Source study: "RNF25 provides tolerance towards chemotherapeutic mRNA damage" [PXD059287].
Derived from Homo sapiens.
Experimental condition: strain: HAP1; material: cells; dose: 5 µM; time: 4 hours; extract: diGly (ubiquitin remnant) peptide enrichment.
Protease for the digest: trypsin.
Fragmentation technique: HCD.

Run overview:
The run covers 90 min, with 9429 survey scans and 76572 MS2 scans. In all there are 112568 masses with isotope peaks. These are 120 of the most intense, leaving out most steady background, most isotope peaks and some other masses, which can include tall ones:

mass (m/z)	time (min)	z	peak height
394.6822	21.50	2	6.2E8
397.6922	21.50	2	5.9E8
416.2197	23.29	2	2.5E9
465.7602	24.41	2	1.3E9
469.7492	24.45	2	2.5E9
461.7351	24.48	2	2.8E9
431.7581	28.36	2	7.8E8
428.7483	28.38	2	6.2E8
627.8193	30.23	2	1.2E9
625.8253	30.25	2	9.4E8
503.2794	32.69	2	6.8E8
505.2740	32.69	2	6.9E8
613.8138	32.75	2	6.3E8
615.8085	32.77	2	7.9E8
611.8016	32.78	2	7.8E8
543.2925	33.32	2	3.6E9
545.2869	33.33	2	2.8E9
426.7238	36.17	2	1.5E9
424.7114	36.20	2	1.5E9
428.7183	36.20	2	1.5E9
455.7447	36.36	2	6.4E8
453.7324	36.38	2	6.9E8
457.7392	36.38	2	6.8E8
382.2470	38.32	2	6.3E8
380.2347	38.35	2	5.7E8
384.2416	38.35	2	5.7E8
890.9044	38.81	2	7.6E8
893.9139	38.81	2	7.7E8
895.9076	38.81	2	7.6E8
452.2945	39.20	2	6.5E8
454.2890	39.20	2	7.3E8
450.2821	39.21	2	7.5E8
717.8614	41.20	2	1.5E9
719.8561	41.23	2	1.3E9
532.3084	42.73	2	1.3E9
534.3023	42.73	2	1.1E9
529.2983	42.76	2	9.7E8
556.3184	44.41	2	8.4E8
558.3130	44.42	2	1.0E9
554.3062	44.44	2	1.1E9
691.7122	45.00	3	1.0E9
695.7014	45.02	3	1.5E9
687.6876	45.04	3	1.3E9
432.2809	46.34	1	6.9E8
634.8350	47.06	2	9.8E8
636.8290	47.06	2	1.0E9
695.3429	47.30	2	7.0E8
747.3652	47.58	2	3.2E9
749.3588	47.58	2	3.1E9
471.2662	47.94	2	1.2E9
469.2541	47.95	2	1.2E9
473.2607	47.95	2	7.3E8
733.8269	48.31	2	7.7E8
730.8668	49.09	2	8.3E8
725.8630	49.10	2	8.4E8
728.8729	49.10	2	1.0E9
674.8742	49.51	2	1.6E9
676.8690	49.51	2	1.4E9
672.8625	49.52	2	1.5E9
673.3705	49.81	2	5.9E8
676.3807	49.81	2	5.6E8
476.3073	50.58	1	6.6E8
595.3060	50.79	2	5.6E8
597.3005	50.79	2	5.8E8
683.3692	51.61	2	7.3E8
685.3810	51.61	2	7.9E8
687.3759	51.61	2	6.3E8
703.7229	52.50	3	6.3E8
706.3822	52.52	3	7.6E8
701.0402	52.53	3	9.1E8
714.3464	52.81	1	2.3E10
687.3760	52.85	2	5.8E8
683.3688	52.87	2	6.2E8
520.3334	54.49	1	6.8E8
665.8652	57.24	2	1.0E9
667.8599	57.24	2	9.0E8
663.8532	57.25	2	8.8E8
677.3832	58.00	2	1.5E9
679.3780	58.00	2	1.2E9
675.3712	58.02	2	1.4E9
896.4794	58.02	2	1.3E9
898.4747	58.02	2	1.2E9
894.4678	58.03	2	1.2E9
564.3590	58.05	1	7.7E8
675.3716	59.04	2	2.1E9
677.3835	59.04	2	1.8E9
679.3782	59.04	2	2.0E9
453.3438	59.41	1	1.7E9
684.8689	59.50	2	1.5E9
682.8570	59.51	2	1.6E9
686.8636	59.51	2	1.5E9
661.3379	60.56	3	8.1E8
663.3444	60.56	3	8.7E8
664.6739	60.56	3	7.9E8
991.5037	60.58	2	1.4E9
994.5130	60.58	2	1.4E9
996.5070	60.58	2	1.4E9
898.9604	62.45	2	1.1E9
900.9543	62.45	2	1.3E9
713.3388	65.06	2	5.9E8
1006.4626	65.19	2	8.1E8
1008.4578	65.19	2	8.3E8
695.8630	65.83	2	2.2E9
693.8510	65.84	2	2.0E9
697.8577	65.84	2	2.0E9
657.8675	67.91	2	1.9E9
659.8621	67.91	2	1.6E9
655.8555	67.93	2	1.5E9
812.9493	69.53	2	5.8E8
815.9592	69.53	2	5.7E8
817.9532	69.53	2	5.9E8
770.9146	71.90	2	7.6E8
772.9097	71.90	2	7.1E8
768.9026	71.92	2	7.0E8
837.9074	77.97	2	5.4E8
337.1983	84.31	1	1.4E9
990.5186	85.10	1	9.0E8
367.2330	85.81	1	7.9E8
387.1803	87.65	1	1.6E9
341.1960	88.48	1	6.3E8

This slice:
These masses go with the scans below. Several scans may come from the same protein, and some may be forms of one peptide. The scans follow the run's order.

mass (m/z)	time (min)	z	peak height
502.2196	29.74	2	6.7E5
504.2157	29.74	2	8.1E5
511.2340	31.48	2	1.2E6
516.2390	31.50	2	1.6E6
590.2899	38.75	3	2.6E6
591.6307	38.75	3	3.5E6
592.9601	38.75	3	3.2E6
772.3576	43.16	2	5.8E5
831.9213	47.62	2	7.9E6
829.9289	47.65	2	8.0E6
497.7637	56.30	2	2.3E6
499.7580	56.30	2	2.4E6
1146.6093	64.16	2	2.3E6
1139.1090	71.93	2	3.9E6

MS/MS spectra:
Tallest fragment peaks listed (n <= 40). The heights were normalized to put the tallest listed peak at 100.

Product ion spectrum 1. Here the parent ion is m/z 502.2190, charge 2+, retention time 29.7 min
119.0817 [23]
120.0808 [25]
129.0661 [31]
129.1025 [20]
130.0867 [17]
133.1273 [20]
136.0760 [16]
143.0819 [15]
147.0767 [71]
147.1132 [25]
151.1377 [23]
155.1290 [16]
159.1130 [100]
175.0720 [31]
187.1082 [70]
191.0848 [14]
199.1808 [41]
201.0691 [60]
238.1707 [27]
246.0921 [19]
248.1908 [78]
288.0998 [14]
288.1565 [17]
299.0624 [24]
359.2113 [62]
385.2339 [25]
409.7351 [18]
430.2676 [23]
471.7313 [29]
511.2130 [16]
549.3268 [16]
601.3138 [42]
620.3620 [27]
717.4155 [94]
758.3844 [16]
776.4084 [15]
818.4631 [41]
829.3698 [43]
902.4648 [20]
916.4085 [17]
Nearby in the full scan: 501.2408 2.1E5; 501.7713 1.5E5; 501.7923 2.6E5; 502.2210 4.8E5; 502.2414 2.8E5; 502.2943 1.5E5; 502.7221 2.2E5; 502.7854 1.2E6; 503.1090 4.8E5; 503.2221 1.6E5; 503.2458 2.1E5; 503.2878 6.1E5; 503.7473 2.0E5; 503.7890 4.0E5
Proposed peptide: SSC[+125.0477]SEFSK[+4.0251]
Estimated confidence: fairly high, 85%
Could also be: something unlisted, very low, 15%
Marked peaks:
- 120.08: imm. F
- 133.13: y1-H2O
- 147.08: a2
- 151.14: y1
- 175.07: b2
- 238.17: y2
- 385.23: y3
- 601.31: y5
- 829.37: y6
- 916.41: y7

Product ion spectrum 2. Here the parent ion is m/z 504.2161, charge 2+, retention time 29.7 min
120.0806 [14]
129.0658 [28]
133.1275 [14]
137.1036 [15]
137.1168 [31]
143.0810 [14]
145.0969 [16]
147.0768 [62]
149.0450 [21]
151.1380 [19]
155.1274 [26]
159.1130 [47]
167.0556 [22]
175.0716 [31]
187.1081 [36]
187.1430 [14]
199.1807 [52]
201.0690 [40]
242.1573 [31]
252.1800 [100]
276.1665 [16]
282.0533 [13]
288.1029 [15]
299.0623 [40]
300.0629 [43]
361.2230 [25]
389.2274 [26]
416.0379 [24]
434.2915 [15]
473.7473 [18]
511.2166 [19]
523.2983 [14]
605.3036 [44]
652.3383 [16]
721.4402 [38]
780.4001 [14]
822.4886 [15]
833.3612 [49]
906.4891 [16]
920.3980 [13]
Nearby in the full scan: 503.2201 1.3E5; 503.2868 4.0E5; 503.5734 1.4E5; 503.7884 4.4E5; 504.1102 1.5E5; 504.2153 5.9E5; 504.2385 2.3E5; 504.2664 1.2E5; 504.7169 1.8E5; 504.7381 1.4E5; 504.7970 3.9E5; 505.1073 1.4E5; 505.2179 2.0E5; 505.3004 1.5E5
Relative to scan 1, this peptide measures about 3.99 Da heavier. The peaks in common include scan 1's b2. Moved by the same mass: that scan's y1 to 155.13, y2 to 242.16, y3 to 389.23, y5 to 605.30, y6 to 833.36.
Proposed peptide: SSC[+125.0477]SEFSK[+8.0142]
Estimated confidence: fairly high, 90%
Could also be: nothing close
Marked peaks:
- 120.08: imm. F
- 137.12: y1-H2O
- 147.08: a2
- 155.13: y1
- 175.07: b2
- 242.16: y2
- 389.23: y3
- 605.30: y5
- 833.36: y6
- 920.40: y7

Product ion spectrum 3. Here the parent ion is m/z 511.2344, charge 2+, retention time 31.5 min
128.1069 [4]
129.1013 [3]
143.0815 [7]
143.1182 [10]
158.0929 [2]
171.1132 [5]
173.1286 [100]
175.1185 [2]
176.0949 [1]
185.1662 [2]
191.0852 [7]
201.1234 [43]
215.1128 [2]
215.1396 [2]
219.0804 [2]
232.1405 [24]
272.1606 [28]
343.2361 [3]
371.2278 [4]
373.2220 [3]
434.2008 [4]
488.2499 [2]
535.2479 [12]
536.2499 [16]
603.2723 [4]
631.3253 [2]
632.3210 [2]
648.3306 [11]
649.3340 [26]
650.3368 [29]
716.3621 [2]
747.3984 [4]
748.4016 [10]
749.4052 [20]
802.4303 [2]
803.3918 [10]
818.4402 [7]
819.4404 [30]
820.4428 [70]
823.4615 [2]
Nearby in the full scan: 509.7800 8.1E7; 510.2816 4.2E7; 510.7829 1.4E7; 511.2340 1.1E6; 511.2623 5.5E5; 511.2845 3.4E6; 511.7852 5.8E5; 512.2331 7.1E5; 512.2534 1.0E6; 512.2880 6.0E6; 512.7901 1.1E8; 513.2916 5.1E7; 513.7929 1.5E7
Proposed peptide: SMSIDDTPR
Estimated confidence: fairly high, 90%
Could also be: nothing close
Marked peaks:
- 158.09: y1-NH3
- 175.12: y1
- 191.09: a2
- 219.08: b2
- 373.22: y3
- 488.25: y4
- 603.27: y5
- 716.36: y6
- 803.39: y7
Further peaks fit a co-eluting peptide: TVAVITSDGR (2+, m/z 509.78): b2 201.12, y2 232.14, b3 272.16, b4 371.23, y4 434.20, y5 535.25, y6 648.33, y7 747.40, y8 818.44

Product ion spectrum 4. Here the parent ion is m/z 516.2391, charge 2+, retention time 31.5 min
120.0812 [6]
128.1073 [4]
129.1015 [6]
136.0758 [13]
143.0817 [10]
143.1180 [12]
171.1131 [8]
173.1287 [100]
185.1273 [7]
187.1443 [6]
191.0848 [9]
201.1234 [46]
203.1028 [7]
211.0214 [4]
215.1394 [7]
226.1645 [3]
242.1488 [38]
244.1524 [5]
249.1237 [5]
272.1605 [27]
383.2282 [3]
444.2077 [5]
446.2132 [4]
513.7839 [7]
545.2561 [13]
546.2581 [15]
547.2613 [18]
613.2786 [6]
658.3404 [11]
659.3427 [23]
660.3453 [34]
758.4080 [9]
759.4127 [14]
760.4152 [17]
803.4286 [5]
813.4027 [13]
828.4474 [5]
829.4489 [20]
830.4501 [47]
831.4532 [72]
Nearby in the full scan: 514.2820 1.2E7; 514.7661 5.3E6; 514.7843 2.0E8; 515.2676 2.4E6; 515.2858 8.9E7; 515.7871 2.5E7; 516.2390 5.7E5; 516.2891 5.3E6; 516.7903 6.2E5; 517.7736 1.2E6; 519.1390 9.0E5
Compared with scan 3, the neutral mass is about 10.01 Da heavier. Moved by the same mass: that scan's y1 to 185.13, y3 to 383.23, y5 to 613.28, y7 to 813.40.
Proposed peptide: SMSIDDTPR[Label:13C(6)15N(4)]
Estimated confidence: low, 50%
Could also be: something unlisted, low, 50%
Marked peaks:
- 185.13: y1
- 191.08: a2
- 383.23: y3
- 613.28: y5
- 813.40: y7

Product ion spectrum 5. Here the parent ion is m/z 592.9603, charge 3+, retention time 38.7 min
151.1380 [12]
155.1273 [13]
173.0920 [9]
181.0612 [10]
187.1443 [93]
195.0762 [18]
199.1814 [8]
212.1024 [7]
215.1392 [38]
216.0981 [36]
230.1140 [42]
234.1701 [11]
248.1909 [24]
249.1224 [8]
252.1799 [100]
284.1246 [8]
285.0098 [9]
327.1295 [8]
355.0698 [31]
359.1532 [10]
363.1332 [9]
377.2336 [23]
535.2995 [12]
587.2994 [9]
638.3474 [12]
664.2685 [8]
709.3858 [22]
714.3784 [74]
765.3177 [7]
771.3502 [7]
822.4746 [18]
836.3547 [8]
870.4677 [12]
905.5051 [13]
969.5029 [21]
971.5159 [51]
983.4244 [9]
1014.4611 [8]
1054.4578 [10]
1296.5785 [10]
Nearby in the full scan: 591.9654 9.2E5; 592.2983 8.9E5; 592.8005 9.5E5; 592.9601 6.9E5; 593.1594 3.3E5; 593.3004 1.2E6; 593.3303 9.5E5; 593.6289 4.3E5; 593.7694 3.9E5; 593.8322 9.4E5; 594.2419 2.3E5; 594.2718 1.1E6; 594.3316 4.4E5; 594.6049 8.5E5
Proposed peptide: TQELAFATHQDPADPK[Label:13C(6)15N(2)]
Estimated confidence: medium, 75%
Could also be: something unlisted, very low, 25%
Marked peaks:
- 155.13: y1
- 212.10: b2-H2O
- 230.11: b2
- 234.17: y2-H2O
- 252.18: y2
- 284.12: int DPA
- 359.15: b3
- 535.30: y5

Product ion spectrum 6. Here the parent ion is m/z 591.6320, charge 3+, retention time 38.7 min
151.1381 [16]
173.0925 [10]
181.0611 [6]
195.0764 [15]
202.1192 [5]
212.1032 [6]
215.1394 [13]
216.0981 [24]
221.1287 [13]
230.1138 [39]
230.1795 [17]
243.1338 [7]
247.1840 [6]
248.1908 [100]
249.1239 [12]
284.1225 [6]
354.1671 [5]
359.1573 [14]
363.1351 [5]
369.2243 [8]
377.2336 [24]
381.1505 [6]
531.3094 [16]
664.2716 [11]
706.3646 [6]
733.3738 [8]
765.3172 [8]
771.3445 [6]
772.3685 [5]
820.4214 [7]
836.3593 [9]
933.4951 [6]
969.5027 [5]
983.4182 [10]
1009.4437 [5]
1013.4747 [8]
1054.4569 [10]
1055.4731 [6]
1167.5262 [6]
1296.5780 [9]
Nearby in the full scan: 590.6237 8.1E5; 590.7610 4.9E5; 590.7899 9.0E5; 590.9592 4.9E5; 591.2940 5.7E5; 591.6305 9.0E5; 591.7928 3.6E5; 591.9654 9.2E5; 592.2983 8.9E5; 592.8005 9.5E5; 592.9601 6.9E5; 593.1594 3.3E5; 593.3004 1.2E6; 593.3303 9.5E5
Proposed peptide: TQELAFATHQDPADPK[Label:2H(4)]
Estimated confidence: fairly high, 85%
Could also be: something unlisted, very low, 15%
Marked peaks:
- 151.14: y1
- 202.12: a2
- 212.10: b2-H2O
- 230.11: b2
- 230.18: y2-H2O
- 248.19: y2
- 284.12: int DPA
- 359.16: b3
- 381.15: int HQD
- 531.31: y5

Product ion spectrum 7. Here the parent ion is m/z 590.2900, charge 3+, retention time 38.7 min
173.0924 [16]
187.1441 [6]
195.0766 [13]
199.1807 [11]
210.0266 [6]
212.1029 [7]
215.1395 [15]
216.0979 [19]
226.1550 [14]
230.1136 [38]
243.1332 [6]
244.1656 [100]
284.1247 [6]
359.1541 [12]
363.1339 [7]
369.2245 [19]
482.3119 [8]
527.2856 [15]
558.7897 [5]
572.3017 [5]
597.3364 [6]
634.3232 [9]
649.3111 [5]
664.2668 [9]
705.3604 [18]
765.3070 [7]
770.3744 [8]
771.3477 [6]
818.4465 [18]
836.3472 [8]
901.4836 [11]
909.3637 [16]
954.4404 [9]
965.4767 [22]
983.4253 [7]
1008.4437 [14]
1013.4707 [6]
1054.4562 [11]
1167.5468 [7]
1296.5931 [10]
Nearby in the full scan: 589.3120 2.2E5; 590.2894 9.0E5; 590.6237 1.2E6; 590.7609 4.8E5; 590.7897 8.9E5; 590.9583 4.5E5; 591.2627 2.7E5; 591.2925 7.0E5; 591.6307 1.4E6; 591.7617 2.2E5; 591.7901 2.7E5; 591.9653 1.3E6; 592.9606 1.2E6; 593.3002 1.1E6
Compared with scan 6, this peptide measures about 4.03 Da lighter. The peaks in common include scan 6's b2 and b3. Moved by the same mass: that scan's y2 to 244.17, y5 to 527.29.
Proposed peptide: TQELAFATHQDPADPK
Estimated confidence: fairly high, 90%
Could also be: nothing close
Marked peaks:
- 212.10: b2-H2O
- 226.16: y2-H2O
- 230.11: b2
- 244.17: y2
- 284.12: int DPA
- 359.15: b3
- 527.29: y5
- 649.31: y12^2
- 770.37: y7
Further peaks fit a co-eluting peptide: SQM[Oxidation]LAMNIEK (2+, m/z 590.79): b2 216.10, b3 363.13, y5 634.32, y6 705.36, y7 818.45, y8 965.48

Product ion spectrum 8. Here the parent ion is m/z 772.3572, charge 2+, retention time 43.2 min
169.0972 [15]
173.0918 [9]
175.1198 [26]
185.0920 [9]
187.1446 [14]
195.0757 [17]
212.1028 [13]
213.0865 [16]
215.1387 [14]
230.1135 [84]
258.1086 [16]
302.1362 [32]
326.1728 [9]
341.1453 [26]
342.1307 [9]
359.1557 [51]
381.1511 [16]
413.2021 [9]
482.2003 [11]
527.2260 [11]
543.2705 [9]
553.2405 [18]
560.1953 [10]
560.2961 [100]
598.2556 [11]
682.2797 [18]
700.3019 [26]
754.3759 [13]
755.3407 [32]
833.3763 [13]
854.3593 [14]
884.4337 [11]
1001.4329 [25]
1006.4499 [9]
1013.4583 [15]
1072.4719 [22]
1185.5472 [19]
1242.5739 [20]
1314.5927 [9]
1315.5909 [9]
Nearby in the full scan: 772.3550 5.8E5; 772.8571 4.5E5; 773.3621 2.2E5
Relative to scan 7, this peptide measures about 225.15 Da lighter. The peaks in common include scan 7's b2 and b3. Moved by the same mass: scan 7's y5 to 302.14 (y3 here).
Proposed peptide: TQELAFATHQDPAD
Estimated confidence: high, 99%
Could also be: nothing close
Marked peaks:
- 169.10: int PA
- 173.09: int AT
- 212.10: b2-H2O
- 213.09: b2-NH3
- 230.11: b2
- 258.11: int QE
- 302.14: y3
- 341.15: b3-H2O
- 342.13: b3-NH3
- 359.16: b3
- 381.15: int HQD
- 482.20: int THQD
- 543.27: b5
- 682.28: y6
- 854.36: y8
- 1001.43: y9
- 1072.47: y10
- 1185.55: y11
- 1242.57: b11
- 1314.59: y12
- 1315.59: y12+i

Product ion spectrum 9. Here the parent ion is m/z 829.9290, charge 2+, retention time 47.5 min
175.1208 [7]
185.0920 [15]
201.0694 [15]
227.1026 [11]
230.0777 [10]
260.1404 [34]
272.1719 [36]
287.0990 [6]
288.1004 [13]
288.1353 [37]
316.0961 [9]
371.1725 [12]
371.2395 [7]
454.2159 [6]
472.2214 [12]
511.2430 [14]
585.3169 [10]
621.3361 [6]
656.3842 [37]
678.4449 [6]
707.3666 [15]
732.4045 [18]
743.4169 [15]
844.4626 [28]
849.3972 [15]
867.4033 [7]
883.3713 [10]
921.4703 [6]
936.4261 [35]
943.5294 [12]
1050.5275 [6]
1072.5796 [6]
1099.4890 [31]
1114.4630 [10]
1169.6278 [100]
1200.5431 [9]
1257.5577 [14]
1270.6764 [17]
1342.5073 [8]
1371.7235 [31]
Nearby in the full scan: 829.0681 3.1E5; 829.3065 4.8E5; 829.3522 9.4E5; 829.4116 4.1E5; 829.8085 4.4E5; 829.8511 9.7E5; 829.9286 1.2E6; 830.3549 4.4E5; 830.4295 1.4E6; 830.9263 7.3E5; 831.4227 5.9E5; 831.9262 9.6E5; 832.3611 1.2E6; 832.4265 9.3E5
Proposed peptide: TWTTPEVTSPPPSPR[Label:13C(6)]
Estimated confidence: high, 99%
Could also be: nothing close
Marked peaks:
- 185.09: int SP
- 227.10: int PE
- 260.14: a2
- 288.14: b2
- 371.17: b3-H2O
- 472.22: b4-H2O
- 585.32: y11^2
- 656.38: y6
- 743.42: y7
- 844.46: y8
- 943.53: y9
- 1072.58: y10
- 1169.63: y11
- 1270.68: y12
- 1371.72: y13

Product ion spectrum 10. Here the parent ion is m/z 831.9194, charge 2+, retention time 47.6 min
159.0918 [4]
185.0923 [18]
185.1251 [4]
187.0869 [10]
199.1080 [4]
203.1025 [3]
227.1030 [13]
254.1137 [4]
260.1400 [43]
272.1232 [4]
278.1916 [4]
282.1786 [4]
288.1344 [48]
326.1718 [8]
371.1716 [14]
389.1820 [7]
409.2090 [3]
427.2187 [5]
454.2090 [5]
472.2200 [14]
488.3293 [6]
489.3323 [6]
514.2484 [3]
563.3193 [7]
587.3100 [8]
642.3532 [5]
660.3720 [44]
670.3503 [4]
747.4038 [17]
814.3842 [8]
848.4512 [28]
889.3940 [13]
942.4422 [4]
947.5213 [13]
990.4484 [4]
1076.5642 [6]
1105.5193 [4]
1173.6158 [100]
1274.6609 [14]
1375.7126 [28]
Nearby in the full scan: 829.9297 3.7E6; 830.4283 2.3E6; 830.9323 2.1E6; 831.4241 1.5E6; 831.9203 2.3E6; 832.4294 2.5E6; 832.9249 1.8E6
Compared with scan 9, the neutral mass is about 3.98 Da heavier. The peaks in common include that scan's b2. Moved by the same mass: that scan's y6 to 660.37, y7 to 747.40, y8 to 848.45, y9 to 947.52, y10 to 1076.56.
Proposed peptide: TWTTPEVTSPPPSPR[Label:13C(6)15N(4)]
Estimated confidence: high, 99%
Could also be: nothing close
Marked peaks:
- 159.09: imm. W
- 185.09: int SP
- 185.13: y1
- 199.11: int TP
- 203.10: int TT
- 227.10: int PE
- 260.14: a2
- 282.18: y2
- 288.13: b2
- 326.17: int PEV
- 371.17: b3-H2O
- 389.18: b3
- 427.22: int TPEV
- 472.22: b4-H2O
- 514.25: int PEVTS
- 563.32: y5
- 587.31: y11^2
- 660.37: y6
- 747.40: y7
- 848.45: y8
- 947.52: y9
- 1076.56: y10
- 1173.62: y11
- 1274.66: y12
- 1375.71: y13

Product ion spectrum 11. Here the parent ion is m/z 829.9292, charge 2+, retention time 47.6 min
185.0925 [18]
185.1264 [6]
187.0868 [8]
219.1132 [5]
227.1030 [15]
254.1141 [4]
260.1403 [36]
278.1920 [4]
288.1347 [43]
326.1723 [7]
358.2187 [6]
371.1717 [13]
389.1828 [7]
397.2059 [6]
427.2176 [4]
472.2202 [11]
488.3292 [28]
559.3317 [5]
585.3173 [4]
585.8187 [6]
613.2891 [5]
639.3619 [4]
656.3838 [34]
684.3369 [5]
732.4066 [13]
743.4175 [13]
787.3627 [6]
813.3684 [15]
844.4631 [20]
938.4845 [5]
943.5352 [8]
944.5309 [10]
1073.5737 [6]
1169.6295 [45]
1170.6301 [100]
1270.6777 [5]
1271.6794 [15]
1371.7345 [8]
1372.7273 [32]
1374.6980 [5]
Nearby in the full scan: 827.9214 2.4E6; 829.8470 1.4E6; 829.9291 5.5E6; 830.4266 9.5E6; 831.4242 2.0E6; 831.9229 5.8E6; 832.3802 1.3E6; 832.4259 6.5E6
Same precursor as scan 9 and at about the same time. Shared peaks include scan 9's y6, y7, y8, y9, y11, y11^2, y12 and y13.
Proposed peptide: TWTTPEVTSPPPSPR[Label:13C(6)]
Estimated confidence: high, 99%
Could also be: nothing close
Marked peaks:
- 185.09: int SP
- 227.10: int PE
- 260.14: a2
- 278.19: y2
- 288.13: b2
- 326.17: int PEV
- 371.17: b3-H2O
- 389.18: b3
- 427.22: int TPEV
- 472.22: b4-H2O
- 559.33: y5
- 585.32: y11^2
- 585.82: y11^2+i
- 639.36: y6-NH3
- 656.38: y6
- 743.42: y7
- 844.46: y8
- 943.54: y9
- 1169.63: y11
- 1270.68: y12
- 1371.73: y13

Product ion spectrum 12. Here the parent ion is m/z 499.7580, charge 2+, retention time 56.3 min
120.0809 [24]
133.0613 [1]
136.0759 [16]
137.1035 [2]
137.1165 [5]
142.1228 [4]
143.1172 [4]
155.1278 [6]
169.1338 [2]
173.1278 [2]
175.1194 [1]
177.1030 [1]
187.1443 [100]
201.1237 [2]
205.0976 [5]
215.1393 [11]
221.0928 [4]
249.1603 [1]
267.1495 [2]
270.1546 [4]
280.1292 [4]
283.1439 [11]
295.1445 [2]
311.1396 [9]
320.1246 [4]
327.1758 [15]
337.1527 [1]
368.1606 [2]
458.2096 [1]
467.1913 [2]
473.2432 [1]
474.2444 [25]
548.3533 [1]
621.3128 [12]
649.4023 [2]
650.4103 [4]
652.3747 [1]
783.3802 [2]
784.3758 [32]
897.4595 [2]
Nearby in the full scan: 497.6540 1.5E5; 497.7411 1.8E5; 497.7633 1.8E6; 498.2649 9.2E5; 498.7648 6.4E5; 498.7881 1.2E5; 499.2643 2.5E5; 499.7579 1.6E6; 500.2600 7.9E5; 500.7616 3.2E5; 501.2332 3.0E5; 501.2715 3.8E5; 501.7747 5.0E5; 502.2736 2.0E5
Proposed peptide: TIYFFGDK[Label:13C(6)15N(2)]
Estimated confidence: high, 99%
Could also be: nothing close
Marked peaks:
- 120.08: imm. F
- 136.08: imm. Y
- 137.12: y1-H2O
- 155.13: y1
- 177.10: int FG-CO
- 187.14: a2
- 205.10: int FG
- 215.14: b2
- 267.15: int FF-CO
- 270.15: y2
- 283.14: int YF-CO
- 295.14: int FF
- 311.14: int YF
- 320.12: int FGD
- 327.18: y3
- 458.21: int YFF
- 467.19: int FFGD
- 474.24: y4
- 621.31: y5
- 784.38: y6
- 897.46: y7

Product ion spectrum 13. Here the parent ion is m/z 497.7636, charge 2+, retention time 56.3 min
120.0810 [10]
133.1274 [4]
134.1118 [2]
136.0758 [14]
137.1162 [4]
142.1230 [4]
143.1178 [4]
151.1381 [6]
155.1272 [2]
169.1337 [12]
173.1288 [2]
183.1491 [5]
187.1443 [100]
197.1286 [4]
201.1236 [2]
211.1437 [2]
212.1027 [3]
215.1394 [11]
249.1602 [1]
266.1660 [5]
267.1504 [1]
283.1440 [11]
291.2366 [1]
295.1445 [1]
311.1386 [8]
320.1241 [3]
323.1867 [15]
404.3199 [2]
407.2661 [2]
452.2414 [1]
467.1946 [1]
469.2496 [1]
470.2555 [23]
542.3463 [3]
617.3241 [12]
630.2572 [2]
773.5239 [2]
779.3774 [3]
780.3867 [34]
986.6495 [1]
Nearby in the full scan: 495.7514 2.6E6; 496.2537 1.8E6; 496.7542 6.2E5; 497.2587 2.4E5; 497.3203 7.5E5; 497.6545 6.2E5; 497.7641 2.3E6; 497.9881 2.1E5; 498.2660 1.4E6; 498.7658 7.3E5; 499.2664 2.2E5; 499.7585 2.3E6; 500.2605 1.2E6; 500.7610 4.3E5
Against scan 12, this peptide measures about 3.99 Da lighter. The peaks in common include scan 12's b2. Moved by the same mass: scan 12's y1 to 151.14, y2 to 266.17, y3 to 323.19, y4 to 470.26, y5 to 617.32.
Proposed peptide: TIYFFGDK[Label:2H(4)]
Estimated confidence: high, 99%
Could also be: nothing close
Marked peaks:
- 120.08: imm. F
- 133.13: y1-H2O
- 134.11: y1-NH3
- 136.08: imm. Y
- 151.14: y1
- 187.14: a2
- 197.13: b2-H2O
- 215.14: b2
- 266.17: y2
- 267.15: int FF-CO
- 283.14: int YF-CO
- 295.14: int FF
- 311.14: int YF
- 320.12: int FGD
- 323.19: y3
- 452.24: y4-H2O
- 467.19: int FFGD
- 470.26: y4
- 617.32: y5
- 780.39: y6

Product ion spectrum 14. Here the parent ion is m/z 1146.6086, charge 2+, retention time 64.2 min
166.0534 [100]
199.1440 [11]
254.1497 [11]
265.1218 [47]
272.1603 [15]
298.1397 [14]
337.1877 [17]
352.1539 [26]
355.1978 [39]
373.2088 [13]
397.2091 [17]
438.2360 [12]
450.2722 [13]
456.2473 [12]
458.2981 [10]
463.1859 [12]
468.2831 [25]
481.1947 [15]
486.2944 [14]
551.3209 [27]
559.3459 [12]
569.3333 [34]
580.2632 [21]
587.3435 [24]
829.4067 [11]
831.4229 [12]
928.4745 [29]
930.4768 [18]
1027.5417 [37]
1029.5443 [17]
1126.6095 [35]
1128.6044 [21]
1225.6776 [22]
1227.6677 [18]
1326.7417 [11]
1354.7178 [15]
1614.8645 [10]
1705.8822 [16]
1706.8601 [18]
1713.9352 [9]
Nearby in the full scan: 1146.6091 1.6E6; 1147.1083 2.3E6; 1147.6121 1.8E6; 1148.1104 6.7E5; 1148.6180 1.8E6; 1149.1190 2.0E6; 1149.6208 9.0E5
Proposed peptide: GLTTLTPVSESSK[GG]VVVVESVM[Oxidation]
Estimated confidence: fairly high, 90%
Could also be: nothing close
Marked peaks:
- 166.05: y1
- 199.14: int VV
- 254.15: b3-H2O
- 265.12: y2
- 272.16: b3
- 352.15: y3
- 355.20: b4-H2O
- 373.21: b4
- 458.30: a5
- 463.19: y4-H2O
- 468.28: b5-H2O
- 481.19: y4
- 486.29: b5
- 559.35: a6
- 569.33: b6-H2O
- 580.26: y5
- 587.34: b6
- 1705.88: y15

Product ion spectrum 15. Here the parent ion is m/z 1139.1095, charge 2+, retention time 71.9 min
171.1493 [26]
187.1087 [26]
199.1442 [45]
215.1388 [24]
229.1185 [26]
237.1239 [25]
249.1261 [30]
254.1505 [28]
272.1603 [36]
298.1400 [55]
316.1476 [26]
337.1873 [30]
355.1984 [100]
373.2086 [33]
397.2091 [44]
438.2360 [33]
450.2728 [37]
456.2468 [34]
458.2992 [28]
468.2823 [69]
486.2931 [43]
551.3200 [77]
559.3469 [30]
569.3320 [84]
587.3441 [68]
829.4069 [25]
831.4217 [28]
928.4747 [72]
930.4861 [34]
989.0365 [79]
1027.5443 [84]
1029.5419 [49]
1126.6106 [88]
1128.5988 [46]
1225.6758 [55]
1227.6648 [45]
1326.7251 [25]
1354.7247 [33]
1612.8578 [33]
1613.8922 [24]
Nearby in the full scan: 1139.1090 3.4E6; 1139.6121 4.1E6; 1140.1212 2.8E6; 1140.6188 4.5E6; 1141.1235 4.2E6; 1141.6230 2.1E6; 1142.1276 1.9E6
Proposed peptide: GLTTLTPVSESSK[GG]VVVVESVM as its M+1 isotope
Estimated confidence: fairly high, 90%
Could also be: nothing close
Marked peaks:
- 249.13: y2
- 254.15: b3-H2O
- 272.16: b3
- 355.20: b4-H2O
- 373.21: b4
- 458.30: a5
- 468.28: b5-H2O
- 486.29: b5
- 559.35: a6
- 569.33: b6-H2O
- 587.34: b6
- 1613.89: b15

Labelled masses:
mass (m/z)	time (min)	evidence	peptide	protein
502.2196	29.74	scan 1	SSC[+125.0477]SEFSK[+4.0251]	DOCK7
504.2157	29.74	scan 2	SSC[+125.0477]SEFSK[+8.0142]	DOCK7
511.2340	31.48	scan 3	SMSIDDTPR	DOCK7
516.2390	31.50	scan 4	SMSIDDTPR[Label:13C(6)15N(4)] (uncertain)	DOCK7, if the peptide is right
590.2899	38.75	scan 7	TQELAFATHQDPADPK	DOCK7
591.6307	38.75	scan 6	TQELAFATHQDPADPK[Label:2H(4)]	DOCK7
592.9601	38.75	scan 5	TQELAFATHQDPADPK[Label:13C(6)15N(2)] (uncertain)	DOCK7, if the peptide is right
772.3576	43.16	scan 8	TQELAFATHQDPAD	DOCK7
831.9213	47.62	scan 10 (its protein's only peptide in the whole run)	TWTTPEVTSPPPSPR[Label:13C(6)15N(4)]	RABEPK (rests on one peptide)
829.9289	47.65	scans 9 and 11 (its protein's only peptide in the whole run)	TWTTPEVTSPPPSPR[Label:13C(6)]	RABEPK (rests on one peptide)
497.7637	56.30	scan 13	TIYFFGDK[Label:2H(4)]	PMM2
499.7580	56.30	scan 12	TIYFFGDK[Label:13C(6)15N(2)]	PMM2
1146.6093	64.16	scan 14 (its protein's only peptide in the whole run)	GLTTLTPVSESSK[GG]VVVVESVM[Oxidation]	SLC6A8 (rests on one peptide)
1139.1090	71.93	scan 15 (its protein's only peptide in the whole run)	GLTTLTPVSESSK[GG]VVVVESVM as its M+1 isotope	SLC6A8 (rests on one peptide)

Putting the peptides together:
- Scans 1, 2, 3, 6, 7 and 8: 4 peptides of Dedicator of cytokinesis protein 7 (DOCK7, Q96N67). These scans cover residues 180-188, 606-613 and 2004-2019 of its 2140 residues. Scans 4 and 5 may belong here too.